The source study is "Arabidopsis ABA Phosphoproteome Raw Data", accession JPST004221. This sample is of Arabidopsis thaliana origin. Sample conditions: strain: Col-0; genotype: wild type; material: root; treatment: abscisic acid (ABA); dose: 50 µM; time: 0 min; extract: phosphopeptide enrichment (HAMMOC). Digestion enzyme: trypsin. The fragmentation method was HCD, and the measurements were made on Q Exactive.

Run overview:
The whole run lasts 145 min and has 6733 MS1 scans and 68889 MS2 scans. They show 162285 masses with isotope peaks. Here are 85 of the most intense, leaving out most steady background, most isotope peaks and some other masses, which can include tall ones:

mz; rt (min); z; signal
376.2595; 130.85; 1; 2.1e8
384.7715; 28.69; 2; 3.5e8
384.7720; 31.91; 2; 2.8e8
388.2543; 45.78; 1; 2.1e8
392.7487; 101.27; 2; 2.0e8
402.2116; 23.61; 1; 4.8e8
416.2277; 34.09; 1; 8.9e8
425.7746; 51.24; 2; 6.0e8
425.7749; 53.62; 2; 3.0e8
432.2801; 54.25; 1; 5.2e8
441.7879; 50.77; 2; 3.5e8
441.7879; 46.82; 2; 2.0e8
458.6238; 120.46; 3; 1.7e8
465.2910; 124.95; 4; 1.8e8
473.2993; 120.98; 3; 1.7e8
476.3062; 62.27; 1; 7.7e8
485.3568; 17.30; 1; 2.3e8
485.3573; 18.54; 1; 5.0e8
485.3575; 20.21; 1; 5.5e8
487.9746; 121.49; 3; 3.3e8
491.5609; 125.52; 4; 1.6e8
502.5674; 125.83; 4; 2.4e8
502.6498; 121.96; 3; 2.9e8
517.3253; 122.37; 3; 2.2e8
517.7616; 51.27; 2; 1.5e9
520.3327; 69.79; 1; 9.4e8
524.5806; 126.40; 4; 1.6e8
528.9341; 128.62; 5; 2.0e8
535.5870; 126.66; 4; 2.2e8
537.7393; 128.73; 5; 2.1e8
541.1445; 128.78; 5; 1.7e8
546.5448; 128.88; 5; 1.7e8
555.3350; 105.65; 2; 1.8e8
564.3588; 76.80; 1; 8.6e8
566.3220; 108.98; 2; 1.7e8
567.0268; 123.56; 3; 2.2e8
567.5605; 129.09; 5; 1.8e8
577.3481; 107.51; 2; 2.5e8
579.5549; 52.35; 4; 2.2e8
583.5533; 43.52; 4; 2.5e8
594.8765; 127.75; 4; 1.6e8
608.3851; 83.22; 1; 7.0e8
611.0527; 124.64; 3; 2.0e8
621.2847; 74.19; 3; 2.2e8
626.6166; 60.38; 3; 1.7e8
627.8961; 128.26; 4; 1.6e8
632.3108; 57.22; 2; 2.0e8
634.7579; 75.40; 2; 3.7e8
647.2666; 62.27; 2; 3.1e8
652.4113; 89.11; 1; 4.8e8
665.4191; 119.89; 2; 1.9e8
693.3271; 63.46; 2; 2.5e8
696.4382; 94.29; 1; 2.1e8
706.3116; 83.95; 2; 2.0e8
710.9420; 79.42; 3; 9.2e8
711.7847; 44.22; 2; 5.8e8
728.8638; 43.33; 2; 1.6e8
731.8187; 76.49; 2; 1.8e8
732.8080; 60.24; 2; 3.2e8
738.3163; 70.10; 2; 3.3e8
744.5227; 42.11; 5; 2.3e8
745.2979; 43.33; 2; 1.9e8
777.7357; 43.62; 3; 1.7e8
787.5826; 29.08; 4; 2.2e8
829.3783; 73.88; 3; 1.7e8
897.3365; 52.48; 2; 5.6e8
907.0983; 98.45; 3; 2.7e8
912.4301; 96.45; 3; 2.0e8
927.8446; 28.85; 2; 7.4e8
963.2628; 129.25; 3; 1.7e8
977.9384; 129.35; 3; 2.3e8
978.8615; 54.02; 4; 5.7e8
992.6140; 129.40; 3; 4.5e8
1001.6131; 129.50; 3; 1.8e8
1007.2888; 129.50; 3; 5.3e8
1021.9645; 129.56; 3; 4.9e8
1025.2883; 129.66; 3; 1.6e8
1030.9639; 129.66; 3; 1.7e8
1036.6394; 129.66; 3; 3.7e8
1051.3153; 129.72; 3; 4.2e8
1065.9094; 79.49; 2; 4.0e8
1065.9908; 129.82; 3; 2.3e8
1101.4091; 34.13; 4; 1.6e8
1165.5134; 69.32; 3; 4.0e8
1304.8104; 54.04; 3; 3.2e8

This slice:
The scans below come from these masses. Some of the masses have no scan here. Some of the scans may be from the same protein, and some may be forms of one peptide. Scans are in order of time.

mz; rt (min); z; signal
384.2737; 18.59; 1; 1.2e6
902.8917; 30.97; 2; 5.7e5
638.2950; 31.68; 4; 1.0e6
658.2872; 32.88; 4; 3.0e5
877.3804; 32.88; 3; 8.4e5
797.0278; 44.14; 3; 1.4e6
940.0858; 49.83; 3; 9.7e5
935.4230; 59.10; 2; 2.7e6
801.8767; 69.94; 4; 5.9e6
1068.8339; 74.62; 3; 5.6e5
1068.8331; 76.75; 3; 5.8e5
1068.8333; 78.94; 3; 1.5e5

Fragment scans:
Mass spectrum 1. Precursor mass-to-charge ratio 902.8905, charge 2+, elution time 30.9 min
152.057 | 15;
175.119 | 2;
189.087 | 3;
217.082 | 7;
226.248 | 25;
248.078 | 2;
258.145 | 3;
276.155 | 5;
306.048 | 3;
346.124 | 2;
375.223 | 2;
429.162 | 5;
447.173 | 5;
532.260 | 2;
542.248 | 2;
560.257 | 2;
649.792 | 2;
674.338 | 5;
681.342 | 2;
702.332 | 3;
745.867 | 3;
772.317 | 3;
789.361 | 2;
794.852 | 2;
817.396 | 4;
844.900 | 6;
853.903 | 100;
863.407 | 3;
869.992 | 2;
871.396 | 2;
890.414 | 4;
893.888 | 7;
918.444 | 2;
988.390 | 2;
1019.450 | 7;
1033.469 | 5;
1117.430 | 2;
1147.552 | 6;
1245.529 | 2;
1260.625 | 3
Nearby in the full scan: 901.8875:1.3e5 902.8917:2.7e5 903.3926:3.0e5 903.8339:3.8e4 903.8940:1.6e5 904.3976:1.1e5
Top hit: SEETLKETDTES[Phospho]VEK (prob. 55%) / SEETLKETDT[Phospho]ESVEK (prob. 40%)
From: Neurofilament protein-like protein (At3g05900, F4J9K9)
Marked peaks, assuming the first: precursor-98^2 (853.903), precursor-18^2 (893.888), b(2) (217.082), y(9)-98 (1019.450), y(10)-98 (1147.552), b(4) (447.173), b(4)-18 (429.162), y(2) (276.155), b(9) (1033.469), y(6)-98 (674.338), y(8)-98 (890.414), b(7) (817.396), y(6) (772.317), a(2) (189.087), y(13)-98^2 (745.867), y(2)-18 (258.145), y(11)-98 (1260.625), y(13)^2 (794.852), b(3) (346.124), y(9) (1117.430), a(5) (532.260), b(5)-18 (542.248), b(5) (560.257), y(12)-98^2 (681.342), y(10) (1245.529), y(7)-98 (789.361), y(3) (375.223), y(8) (988.390), b(8) (918.444)

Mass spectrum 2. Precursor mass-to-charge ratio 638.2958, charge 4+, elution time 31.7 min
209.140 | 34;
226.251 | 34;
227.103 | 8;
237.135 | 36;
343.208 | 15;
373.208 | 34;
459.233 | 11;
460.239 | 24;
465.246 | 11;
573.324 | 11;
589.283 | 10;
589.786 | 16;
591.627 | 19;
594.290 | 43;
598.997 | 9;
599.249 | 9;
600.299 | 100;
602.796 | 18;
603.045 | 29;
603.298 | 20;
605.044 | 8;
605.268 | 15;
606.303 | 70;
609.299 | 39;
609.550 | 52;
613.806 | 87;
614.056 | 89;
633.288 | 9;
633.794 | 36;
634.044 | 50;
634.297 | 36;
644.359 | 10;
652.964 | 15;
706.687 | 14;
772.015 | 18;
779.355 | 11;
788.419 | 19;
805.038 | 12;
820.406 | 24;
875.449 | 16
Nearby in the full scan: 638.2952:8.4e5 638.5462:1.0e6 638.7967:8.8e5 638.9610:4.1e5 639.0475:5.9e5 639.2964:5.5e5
Top hit: HVVEEPS[Phospho]KDEKTSESGSALSPEK (prob. 50%) / HVVEEPSKDEKTS[Phospho]ESGSALSPEK (prob. 25%) / HVVEEPSKDEKT[Phospho]SESGSALSPEK (prob. 10%) / none of these (prob. 15%)
From: Neurofilament protein-like protein (At3g05900, F4J9K9)
Marked peaks, assuming the first: precursor-98^4 iso1 (614.056), precursor-98^4 (613.806), precursor-17^4 (634.044), b(5) (594.290), precursor-17^4 iso1 (634.297), b(2) (237.135), precursor-18^4 (633.794), a(2) (209.140), y(3) (373.208), y(4) (460.239), y(8) (788.419), y(21)^3 (772.015), y(9) (875.449), y(18)^3 (652.964), y(22)^3 (805.038), y(5) (573.324), b(4) (465.246), y(6) (644.359), internal EP (227.103)

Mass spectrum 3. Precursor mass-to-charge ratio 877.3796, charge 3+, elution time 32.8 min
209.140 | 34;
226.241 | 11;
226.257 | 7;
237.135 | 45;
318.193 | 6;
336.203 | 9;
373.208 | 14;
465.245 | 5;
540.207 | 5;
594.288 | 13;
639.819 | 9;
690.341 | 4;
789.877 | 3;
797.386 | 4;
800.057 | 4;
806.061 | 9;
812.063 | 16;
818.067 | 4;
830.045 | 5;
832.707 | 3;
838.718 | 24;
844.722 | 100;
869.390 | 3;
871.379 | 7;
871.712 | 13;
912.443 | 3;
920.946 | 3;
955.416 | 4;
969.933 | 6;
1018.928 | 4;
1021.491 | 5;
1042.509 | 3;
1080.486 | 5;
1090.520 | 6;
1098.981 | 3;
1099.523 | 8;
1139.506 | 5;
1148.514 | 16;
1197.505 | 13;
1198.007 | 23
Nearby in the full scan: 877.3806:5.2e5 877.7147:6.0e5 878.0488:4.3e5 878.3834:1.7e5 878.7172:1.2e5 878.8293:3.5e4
Top hit: HVVEEPSKDEKTS[Phospho]ESGSALS[Phospho]PEK (prob. 65%) / HVVEEPSKDEKTSES[Phospho]GSALS[Phospho]PEK (prob. 10%) / HVVEEPSKDEKTSESGS[Phospho]ALS[Phospho]PEK (prob. 5%) / HVVEEPSKDEKT[Phospho]SESGSALS[Phospho]PEK (prob. 5%) / none of these (prob. 15%)
From: Neurofilament protein-like protein (At3g05900, F4J9K9)
Marked peaks, assuming the first: precursor-98^3 (844.722), b(2) (237.135), a(2) (209.140), y(21)^2 iso1 (1198.007), y(21)-98^2 (1148.514), y(3) (373.208), precursor-17^3 (871.712), y(21)^2 (1197.505), b(5) (594.288), b(3) (336.203), b(11)^2 (639.819), precursor-18^3 (871.379), y(18)-98^2 (969.933), b(3)-18 (318.193), b(20)-98^2 (1080.486), b(4) (465.245), b(9) (1021.491), y(4) (540.207), y(18)^2 (1018.928), b(12)^2 (690.341), y(9) (955.416), y(20)-98^2 (1098.981)

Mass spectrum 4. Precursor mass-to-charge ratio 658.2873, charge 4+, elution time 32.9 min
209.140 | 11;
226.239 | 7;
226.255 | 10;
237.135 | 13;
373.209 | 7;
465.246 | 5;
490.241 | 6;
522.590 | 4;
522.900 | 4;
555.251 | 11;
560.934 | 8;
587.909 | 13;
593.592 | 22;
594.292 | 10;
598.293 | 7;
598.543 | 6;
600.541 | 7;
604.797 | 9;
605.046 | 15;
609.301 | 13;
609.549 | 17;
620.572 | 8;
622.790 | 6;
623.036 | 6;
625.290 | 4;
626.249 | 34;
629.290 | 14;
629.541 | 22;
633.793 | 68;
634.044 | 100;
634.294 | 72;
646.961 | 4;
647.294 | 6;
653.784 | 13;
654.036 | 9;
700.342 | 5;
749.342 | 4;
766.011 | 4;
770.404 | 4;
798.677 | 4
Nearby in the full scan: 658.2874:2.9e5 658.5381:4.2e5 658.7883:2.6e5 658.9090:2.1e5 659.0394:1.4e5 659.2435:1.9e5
Top hit: HVVEEPS[Phospho]KDEKTSESGSALS[Phospho]PEK (prob. 20%) / HVVEEPSKDEKTS[Phospho]ESGSALS[Phospho]PEK (prob. 15%) / HVVEEPSKDEKTSES[Phospho]GSALS[Phospho]PEK (prob. 10%) / none of these (prob. 55%)
From: Neurofilament protein-like protein (At3g05900, F4J9K9), if the peptide is right
Marked peaks, assuming the first: precursor-98^4 iso1 (634.044), precursor-98^4 iso2 (634.294), precursor-98^4 (633.793), precursor-18^4 (653.784), b(2) (237.135), a(2) (209.140), b(5) (594.292), precursor-17^4 (654.036), y(3) (373.209), b(4) (465.246), y(8)-98 (770.404), y(21)^3 (798.677)

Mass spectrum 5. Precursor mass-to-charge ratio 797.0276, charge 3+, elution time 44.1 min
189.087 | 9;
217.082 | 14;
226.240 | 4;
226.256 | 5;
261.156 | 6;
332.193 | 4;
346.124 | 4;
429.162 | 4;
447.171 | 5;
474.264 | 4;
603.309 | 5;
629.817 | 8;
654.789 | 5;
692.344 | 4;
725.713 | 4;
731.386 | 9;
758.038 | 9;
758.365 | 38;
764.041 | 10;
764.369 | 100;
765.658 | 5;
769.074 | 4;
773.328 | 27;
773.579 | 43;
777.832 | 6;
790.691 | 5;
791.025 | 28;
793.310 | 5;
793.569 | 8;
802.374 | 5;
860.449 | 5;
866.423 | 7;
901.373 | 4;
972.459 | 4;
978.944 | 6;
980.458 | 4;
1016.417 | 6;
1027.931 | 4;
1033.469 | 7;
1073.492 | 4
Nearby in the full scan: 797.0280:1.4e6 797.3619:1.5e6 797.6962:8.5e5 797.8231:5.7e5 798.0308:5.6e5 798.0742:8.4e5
Top hit: SEETLKETDTES[Phospho]VEKEAAANK (prob. 70%) / SEETLKETDT[Phospho]ESVEKEAAANK (prob. 30%)
From: Neurofilament protein-like protein (At3g05900, F4J9K9)
Marked peaks, assuming the first: precursor-98^3 (764.369), precursor-18^3 (791.025), b(2) (217.082), a(2) (189.087), y(12)-98^2 (629.817), b(9) (1033.469), y(16)-98^2 (866.423), y(14)-18^2 (777.832), y(2) (261.156), y(8) (860.449), b(4) (447.171), y(15)-98^2 (802.374), y(6) (603.309), b(3) (346.124), y(5) (474.264), y(3) (332.193), b(18)-98^2 (980.458), b(4)-18 (429.162)

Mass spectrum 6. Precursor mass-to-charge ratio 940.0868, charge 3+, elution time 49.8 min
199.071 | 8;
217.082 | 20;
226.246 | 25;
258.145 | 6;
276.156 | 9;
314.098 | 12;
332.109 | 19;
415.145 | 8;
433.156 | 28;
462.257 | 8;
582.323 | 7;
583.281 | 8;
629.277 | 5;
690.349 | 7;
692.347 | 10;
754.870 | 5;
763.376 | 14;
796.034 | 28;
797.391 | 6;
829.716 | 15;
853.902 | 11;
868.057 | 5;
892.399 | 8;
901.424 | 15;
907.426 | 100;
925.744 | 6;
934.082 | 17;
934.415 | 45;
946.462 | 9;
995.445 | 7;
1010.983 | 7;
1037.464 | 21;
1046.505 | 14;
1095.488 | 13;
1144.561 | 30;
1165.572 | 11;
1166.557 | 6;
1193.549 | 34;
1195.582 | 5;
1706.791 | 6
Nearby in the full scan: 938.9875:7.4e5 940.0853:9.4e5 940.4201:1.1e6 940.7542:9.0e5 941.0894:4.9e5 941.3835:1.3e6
Top hit: DTDTPVAEGKS[Phospho]EETLKETDTESVEK (prob. 98%)
From: Neurofilament protein-like protein (At3g05900, F4J9K9)
Marked peaks: precursor-98^3 (907.426), precursor-17^3 (934.415), y(21)^2 (1193.549), y(21)-98^2 (1144.561), b(4) (433.156), y(9) (1037.464), b(2) (217.082), b(3) (332.109), precursor-18^3 (934.082), y(22)^3 (829.716), y(19)-98^2 (1046.505), y(19)^2 (1095.488), b(3)-18 (314.098), y(15)-98^2 (853.902), y(6) (692.347), y(17)-98^2 (946.462), y(2) (276.156), b(4)-18 (415.145), y(10)^2 (583.281), b(2)-18 (199.071), y(4) (462.257), y(18)-98^2 (1010.983), y(17)^2 (995.445), y(12)^2 (690.349), internal PVAEGK (582.323), y(15)-98 (1706.791), y(2)-18 (258.145), y(23)^3 (868.057), b(6) (629.277), y(13)^2 (754.870)

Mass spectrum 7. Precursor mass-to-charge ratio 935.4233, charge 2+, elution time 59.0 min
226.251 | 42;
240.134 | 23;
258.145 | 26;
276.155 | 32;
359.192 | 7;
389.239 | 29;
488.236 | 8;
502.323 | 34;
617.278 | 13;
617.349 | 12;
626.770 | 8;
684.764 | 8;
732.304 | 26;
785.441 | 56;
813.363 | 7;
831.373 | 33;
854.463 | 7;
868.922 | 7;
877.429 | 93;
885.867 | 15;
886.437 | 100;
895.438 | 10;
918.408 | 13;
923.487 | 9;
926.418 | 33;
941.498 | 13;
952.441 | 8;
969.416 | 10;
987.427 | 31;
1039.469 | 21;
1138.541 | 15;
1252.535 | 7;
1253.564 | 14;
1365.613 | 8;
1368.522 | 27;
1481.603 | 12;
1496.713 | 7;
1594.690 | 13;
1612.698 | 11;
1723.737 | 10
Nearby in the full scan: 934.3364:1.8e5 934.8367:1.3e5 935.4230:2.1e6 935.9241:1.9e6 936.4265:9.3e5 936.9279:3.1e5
Top hit: KETEEDVSS[Phospho]PADIIEK (prob. 99%)
From: Neurofilament protein-like protein (At3g05900, F4J9K9)
Marked peaks: precursor-98^2 (886.437), y(7) (785.441), y(4) (502.323), b(7) (831.373), precursor-18^2 (926.418), y(2) (276.155), b(9)-98 (987.427), y(3) (389.239), b(12) (1368.522), b(2) (258.145), b(6) (732.304), b(2)-18 (240.134), y(9) (1039.469), y(10) (1138.541), y(11) (1253.564), y(9)-98 (941.498), b(14) (1594.690), b(5) (617.278), b(8) (918.408), b(13) (1481.603), y(5) (617.349), y(14) (1612.698), b(15) (1723.737), y(8) (952.441), b(12)^2 (684.764), b(4) (488.236), b(14)-98 (1496.713), b(7)-18 (813.363), y(8)-98 (854.463), b(3) (359.192)

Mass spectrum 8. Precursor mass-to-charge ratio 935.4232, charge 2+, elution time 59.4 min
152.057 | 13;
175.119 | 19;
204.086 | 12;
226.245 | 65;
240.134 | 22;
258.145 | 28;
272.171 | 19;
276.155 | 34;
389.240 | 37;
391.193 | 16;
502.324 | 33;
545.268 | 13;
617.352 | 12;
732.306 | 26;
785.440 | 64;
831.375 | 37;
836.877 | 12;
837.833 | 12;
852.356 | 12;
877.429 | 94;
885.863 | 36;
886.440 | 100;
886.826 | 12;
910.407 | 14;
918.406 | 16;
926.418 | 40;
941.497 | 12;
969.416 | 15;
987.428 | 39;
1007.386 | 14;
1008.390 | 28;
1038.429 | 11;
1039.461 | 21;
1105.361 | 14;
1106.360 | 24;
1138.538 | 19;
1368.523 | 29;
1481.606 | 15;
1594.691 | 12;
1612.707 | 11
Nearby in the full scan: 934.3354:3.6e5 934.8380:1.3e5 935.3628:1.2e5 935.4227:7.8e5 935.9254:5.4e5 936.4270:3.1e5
The same precursor as scan 7 and at about the same time. The peaks in common include scan 7's b(14), y(2), y(3), y(4), y(5), y(7), y(10) and y(14).
Top hit: KETEEDVSS[Phospho]PADIIEK (prob. 99%)
From: Neurofilament protein-like protein (At3g05900, F4J9K9)
Marked peaks: precursor-98^2 (886.440), y(7) (785.440), precursor-18^2 (926.418), b(9)-98 (987.428), y(3) (389.240), b(7) (831.375), y(2) (276.155), y(4) (502.324), b(12) (1368.523), b(2) (258.145), b(6) (732.306), b(2)-18 (240.134), y(10) (1138.538), b(8) (918.406), b(13) (1481.606), y(9)-98 (941.497), b(14) (1594.691), y(5) (617.352), y(14) (1612.707)

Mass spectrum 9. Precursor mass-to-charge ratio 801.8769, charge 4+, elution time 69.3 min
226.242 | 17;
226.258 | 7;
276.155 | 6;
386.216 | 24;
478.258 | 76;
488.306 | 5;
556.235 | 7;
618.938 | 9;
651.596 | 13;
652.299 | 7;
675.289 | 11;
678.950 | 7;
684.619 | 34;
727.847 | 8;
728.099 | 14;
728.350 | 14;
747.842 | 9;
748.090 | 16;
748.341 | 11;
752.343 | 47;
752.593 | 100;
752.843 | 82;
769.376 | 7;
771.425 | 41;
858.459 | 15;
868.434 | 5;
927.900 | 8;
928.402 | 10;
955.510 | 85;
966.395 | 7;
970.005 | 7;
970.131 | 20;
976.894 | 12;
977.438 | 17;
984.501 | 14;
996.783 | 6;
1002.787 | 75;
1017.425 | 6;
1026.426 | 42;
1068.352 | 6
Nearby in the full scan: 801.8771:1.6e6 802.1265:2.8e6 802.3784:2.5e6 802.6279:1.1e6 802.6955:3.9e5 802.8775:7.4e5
Top hit: VVPTNQDS[Phospho]DTEPKKETEGDVPSPADVIEK (prob. 45%) / VVPT[Phospho]NQDSDTEPKKETEGDVPSPADVIEK (prob. 20%) / VVPTNQDSDT[Phospho]EPKKETEGDVPSPADVIEK (prob. 15%) / VVPTNQDSDTEPKKET[Phospho]EGDVPSPADVIEK (prob. 5%)
From: Neurofilament protein-like protein (At3g05900, F4J9K9)
Marked peaks, assuming the first: y(27)^4 iso1 (752.593), y(9) (955.510), y(27)^4 iso2 (752.843), y(9)^2 (478.258), y(27)^3 (1002.787), y(27)^4 (752.343), y(7) (771.425), y(7)^2 (386.216), y(8) (858.459), internal PTNQD (556.235), y(18)^2 (970.005), y(2) (276.155), y(4) (488.306)

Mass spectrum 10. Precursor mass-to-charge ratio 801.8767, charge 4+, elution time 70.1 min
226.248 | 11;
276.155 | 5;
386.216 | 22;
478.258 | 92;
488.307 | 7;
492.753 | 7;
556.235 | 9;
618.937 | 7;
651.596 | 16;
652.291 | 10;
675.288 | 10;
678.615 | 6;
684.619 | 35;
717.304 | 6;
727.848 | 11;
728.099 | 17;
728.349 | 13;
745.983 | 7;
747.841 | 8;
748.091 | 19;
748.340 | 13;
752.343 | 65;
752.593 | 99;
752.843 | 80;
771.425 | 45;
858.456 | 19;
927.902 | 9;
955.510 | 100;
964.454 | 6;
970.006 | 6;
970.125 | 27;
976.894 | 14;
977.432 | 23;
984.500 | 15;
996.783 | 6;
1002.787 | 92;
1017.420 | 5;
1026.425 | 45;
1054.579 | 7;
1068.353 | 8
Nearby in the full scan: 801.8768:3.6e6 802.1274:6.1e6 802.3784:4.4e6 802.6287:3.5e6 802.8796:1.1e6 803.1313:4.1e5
Top hit: VVPTNQDS[Phospho]DTEPKKETEGDVPSPADVIEK (prob. 45%) / VVPT[Phospho]NQDSDTEPKKETEGDVPSPADVIEK (prob. 20%) / VVPTNQDSDT[Phospho]EPKKETEGDVPSPADVIEK (prob. 15%) / VVPTNQDSDTEPKKET[Phospho]EGDVPSPADVIEK (prob. 5%)
From: Neurofilament protein-like protein (At3g05900, F4J9K9)
Marked peaks, assuming the first: y(9) (955.510), y(27)^4 iso1 (752.593), y(9)^2 (478.258), y(27)^3 (1002.787), y(27)^4 iso2 (752.843), y(27)^4 (752.343), y(7) (771.425), y(7)^2 (386.216), y(8) (858.456), internal PTNQD (556.235), y(10) (1054.579), y(4) (488.307), y(18)^2 (970.006), y(2) (276.155)

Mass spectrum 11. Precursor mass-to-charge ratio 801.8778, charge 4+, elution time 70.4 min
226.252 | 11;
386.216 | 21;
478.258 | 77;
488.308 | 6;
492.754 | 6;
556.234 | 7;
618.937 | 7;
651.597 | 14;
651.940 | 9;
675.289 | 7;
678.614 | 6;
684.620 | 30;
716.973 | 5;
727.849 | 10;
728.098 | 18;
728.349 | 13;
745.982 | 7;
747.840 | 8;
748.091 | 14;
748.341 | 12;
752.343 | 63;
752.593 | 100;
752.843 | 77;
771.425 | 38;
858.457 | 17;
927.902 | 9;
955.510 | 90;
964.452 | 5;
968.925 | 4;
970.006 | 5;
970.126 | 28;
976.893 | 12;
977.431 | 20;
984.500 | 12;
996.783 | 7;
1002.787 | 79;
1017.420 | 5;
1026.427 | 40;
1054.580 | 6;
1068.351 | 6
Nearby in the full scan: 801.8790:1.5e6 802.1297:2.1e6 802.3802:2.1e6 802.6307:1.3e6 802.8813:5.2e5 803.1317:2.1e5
Top hit: VVPTNQDS[Phospho]DTEPKKETEGDVPSPADVIEK (prob. 45%) / VVPT[Phospho]NQDSDTEPKKETEGDVPSPADVIEK (prob. 20%) / VVPTNQDSDT[Phospho]EPKKETEGDVPSPADVIEK (prob. 15%) / VVPTNQDSDTEPKKET[Phospho]EGDVPSPADVIEK (prob. 5%)
From: Neurofilament protein-like protein (At3g05900, F4J9K9)
Marked peaks, assuming the first: y(27)^4 iso1 (752.593), y(9) (955.510), y(27)^3 (1002.787), y(9)^2 (478.258), y(27)^4 iso2 (752.843), y(27)^4 (752.343), y(7) (771.425), y(7)^2 (386.216), y(8) (858.457), internal PTNQD (556.234), y(4) (488.308), y(10) (1054.580), y(18)^2 (970.006)

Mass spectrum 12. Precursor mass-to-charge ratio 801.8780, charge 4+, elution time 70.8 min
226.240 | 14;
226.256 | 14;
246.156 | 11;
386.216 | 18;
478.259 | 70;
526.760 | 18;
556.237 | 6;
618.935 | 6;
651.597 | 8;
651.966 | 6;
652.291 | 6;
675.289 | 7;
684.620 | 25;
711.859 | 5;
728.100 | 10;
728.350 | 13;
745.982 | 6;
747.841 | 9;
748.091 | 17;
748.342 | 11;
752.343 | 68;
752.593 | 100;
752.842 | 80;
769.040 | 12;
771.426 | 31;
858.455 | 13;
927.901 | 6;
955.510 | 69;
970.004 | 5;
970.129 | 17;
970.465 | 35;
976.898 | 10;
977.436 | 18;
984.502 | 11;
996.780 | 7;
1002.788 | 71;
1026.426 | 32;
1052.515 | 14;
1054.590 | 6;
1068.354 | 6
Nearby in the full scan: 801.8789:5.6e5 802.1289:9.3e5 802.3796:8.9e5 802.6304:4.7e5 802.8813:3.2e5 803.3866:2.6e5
Top hit: VVPTNQDS[Phospho]DTEPKKETEGDVPSPADVIEK (prob. 30%) / VVPT[Phospho]NQDSDTEPKKETEGDVPSPADVIEK (prob. 15%) / VVPTNQDSDT[Phospho]EPKKETEGDVPSPADVIEK (prob. 10%) / none of these (prob. 45%)
From: Neurofilament protein-like protein (At3g05900, F4J9K9), if the peptide is right
Marked peaks, assuming the first: y(27)^4 iso1 (752.593), y(27)^4 iso2 (752.842), y(27)^3 (1002.788), y(9)^2 (478.259), y(9) (955.510), y(27)^4 (752.343), y(7) (771.426), y(7)^2 (386.216), y(8) (858.455), internal PTNQD (556.237), y(18)^2 (970.004)

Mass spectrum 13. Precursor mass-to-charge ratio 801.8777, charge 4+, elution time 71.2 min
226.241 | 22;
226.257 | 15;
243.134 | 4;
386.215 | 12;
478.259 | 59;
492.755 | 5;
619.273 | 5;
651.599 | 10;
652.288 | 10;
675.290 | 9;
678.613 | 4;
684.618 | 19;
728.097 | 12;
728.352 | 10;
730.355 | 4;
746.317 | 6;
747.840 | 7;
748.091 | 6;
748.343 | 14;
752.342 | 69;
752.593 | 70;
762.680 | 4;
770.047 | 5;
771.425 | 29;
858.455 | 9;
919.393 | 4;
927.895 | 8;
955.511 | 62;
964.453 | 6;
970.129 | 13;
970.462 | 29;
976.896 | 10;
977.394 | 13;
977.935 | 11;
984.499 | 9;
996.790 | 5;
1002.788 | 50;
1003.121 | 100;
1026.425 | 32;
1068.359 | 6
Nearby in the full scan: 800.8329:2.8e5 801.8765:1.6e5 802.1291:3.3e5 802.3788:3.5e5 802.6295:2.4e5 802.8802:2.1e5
Top hit: VVPTNQDS[Phospho]DTEPKKETEGDVPSPADVIEK (prob. 25%) / VVPTNQDSDTEPKKET[Phospho]EGDVPSPADVIEK (prob. 15%) / VVPTNQDSDT[Phospho]EPKKETEGDVPSPADVIEK (prob. 10%) / VVPT[Phospho]NQDSDTEPKKETEGDVPSPADVIEK (prob. 10%) / none of these (prob. 40%)
From: Neurofilament protein-like protein (At3g05900, F4J9K9), if the peptide is right
Marked peaks, assuming the first: y(27)^3 iso1 (1003.121), y(27)^4 iso1 (752.593), y(27)^4 (752.342), y(9) (955.511), y(9)^2 (478.259), y(27)^3 (1002.788), y(7) (771.425), y(7)^2 (386.215), y(8) (858.455), b(13)^2 (746.317)

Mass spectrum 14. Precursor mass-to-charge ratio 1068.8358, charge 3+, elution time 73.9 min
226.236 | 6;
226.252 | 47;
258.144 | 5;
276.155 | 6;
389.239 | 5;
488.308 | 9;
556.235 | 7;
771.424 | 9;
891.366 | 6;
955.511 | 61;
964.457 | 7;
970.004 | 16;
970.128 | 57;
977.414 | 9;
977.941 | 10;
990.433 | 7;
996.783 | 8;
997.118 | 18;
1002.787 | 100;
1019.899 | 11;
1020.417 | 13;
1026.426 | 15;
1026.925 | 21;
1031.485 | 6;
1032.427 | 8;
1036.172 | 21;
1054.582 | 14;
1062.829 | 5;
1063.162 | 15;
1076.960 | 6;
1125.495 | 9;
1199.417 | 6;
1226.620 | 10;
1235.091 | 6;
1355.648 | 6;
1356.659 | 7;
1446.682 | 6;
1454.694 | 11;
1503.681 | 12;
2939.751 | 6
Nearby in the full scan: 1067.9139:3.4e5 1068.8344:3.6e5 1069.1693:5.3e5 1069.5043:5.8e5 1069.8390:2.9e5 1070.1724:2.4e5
Top hit: VVPTNQDS[Phospho]DTEPKKETEGDVPSPADVIEK (prob. 45%) / VVPT[Phospho]NQDSDTEPKKETEGDVPSPADVIEK (prob. 20%) / VVPTNQDSDT[Phospho]EPKKETEGDVPSPADVIEK (prob. 20%)
From: Neurofilament protein-like protein (At3g05900, F4J9K9)
Marked peaks, assuming the first: y(27)^3 (1002.787), y(9) (955.511), precursor-98^3 (1036.172), y(18)^2 (970.004), precursor-17^3 (1063.162), y(10) (1054.582), y(27)^2 (1503.681), y(27)-98^2 (1454.694), y(12) (1226.620), b(20)^2 (1125.495), y(4) (488.308), y(7) (771.424), internal PTNQD (556.235), y(2) (276.155), y(3) (389.239), y(2)-18 (258.144), precursor-18^3 (1062.829)

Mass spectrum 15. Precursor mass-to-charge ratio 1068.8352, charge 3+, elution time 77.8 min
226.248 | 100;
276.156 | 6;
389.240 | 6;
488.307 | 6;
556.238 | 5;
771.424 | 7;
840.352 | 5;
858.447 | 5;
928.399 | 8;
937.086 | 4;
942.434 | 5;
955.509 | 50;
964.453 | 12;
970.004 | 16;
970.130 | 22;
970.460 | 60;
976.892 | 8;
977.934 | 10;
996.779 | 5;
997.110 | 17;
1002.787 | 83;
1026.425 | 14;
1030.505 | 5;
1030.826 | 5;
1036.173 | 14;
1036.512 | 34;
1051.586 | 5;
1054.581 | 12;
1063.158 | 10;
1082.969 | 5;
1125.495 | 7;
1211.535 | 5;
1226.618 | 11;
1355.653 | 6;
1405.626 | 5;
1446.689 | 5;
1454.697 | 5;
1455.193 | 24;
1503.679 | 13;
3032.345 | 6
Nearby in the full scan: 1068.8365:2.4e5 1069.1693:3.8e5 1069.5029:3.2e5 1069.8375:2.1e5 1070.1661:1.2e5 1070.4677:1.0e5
Top hit: VVPTNQDS[Phospho]DTEPKKETEGDVPSPADVIEK (prob. 50%) / VVPTNQDSDT[Phospho]EPKKETEGDVPSPADVIEK (prob. 20%) / VVPT[Phospho]NQDSDTEPKKETEGDVPSPADVIEK (prob. 20%)
From: Neurofilament protein-like protein (At3g05900, F4J9K9)
Marked peaks, assuming the first: y(27)^3 (1002.787), y(9) (955.509), precursor-98^3 iso1 (1036.512), y(18)^2 (970.004), precursor-98^3 (1036.173), y(27)^2 (1503.679), y(10) (1054.581), y(12) (1226.618), precursor-17^3 (1063.158), y(7) (771.424), b(20)^2 (1125.495), y(13) (1355.653), y(3) (389.240), y(2) (276.156), y(4) (488.307), y(8) (858.447), y(27)-98^2 (1454.697), internal PTNQD (556.238)

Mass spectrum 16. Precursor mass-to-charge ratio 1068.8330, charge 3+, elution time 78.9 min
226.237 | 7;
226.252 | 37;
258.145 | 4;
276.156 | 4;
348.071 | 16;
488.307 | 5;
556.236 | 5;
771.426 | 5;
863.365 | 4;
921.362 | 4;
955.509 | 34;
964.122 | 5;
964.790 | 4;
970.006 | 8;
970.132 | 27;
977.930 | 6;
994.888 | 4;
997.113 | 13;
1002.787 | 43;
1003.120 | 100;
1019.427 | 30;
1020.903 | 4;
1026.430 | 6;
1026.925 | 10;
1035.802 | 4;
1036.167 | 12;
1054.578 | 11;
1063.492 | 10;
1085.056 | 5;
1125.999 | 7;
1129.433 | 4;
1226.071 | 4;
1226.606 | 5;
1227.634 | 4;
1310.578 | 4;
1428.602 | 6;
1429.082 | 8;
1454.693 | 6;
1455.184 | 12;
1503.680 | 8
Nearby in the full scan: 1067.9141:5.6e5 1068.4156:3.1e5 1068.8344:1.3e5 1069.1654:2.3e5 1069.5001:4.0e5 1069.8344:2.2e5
Top hit: VVPTNQDS[Phospho]DTEPKKETEGDVPSPADVIEK (prob. 75%) / VVPT[Phospho]NQDSDTEPKKETEGDVPSPADVIEK (prob. 10%) / none of these (prob. 15%)
From: Neurofilament protein-like protein (At3g05900, F4J9K9)
Marked peaks, assuming the first: y(27)^3 iso1 (1003.120), y(27)^3 (1002.787), y(9) (955.509), y(27)-98^2 iso1 (1455.184), precursor-98^3 (1036.167), y(10) (1054.578), y(18)^2 (970.006), y(27)^2 (1503.680), y(27)-98^2 (1454.693), y(7) (771.426), y(20)^2 (1085.056), internal PTNQD (556.236), y(4) (488.307), y(2)-18 (258.145), y(2) (276.156), b(8) (921.362), y(22)^2 (1226.071)

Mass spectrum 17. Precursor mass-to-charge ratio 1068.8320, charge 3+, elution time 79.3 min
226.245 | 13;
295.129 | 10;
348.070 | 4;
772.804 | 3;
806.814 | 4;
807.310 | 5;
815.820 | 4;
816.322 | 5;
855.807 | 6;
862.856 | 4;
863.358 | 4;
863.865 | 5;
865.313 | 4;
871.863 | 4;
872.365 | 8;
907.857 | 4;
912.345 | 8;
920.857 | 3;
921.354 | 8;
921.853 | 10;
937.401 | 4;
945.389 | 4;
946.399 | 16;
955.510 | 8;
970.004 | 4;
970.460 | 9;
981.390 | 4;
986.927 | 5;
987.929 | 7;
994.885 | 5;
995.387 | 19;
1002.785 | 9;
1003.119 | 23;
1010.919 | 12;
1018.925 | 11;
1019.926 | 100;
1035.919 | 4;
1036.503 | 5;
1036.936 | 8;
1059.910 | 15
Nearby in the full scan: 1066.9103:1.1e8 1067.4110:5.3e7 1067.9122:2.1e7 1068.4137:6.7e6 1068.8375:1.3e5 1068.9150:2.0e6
Top hit: VVPTNQDS[Phospho]DTEPKKETEGDVPSPADVIEK (prob. 30%) / VVPT[Phospho]NQDSDTEPKKETEGDVPSPADVIEK (prob. 15%) / VVPTNQDSDT[Phospho]EPKKETEGDVPSPADVIEK (prob. 10%) / none of these (prob. 45%)
From: Neurofilament protein-like protein (At3g05900, F4J9K9), if the peptide is right
Marked peaks, assuming the first: y(27)^3 iso1 (1003.119), y(27)^3 (1002.785), y(9) (955.510), b(8) (921.354), y(18)^2 (970.004)

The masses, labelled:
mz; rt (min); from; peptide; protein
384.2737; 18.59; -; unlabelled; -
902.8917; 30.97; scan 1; SEETLKETDTES[Phospho]VEK (site uncertain); Neurofilament protein-like protein (F4J9K9)
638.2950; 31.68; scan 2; HVVEEPS[Phospho]KDEKTSESGSALSPEK (site uncertain); Neurofilament protein-like protein (F4J9K9)
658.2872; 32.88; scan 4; HVVEEPS[Phospho]KDEKTSESGSALS[Phospho]PEK (only a guess); Neurofilament protein-like protein (F4J9K9), if the peptide is right
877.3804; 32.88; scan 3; HVVEEPSKDEKTS[Phospho]ESGSALS[Phospho]PEK (site uncertain); Neurofilament protein-like protein (F4J9K9)
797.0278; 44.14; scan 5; SEETLKETDTES[Phospho]VEKEAAANK (site uncertain); Neurofilament protein-like protein (F4J9K9)
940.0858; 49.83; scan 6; DTDTPVAEGKS[Phospho]EETLKETDTESVEK; Neurofilament protein-like protein (F4J9K9)
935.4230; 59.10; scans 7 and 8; KETEEDVSS[Phospho]PADIIEK; Neurofilament protein-like protein (F4J9K9)
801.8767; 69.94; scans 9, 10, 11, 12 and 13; VVPTNQDS[Phospho]DTEPKKETEGDVPSPADVIEK (site uncertain); Neurofilament protein-like protein (F4J9K9)
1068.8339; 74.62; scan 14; VVPTNQDS[Phospho]DTEPKKETEGDVPSPADVIEK (site uncertain); Neurofilament protein-like protein (F4J9K9)
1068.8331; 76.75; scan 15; VVPTNQDS[Phospho]DTEPKKETEGDVPSPADVIEK (site uncertain); Neurofilament protein-like protein (F4J9K9)
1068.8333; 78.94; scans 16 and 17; VVPTNQDS[Phospho]DTEPKKETEGDVPSPADVIEK (site uncertain); Neurofilament protein-like protein (F4J9K9)

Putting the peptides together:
- Scans 1, 2, 3, 5, 6, 7, 8, 9, 10, 11, 14, 15 and 16: 6 peptides of Neurofilament protein-like protein (At3g05900, F4J9K9). These scans cover residues 448-463, 470-521 and 561-591 of its 673 residues. Scans 4, 12, 13 and 17 may belong here too.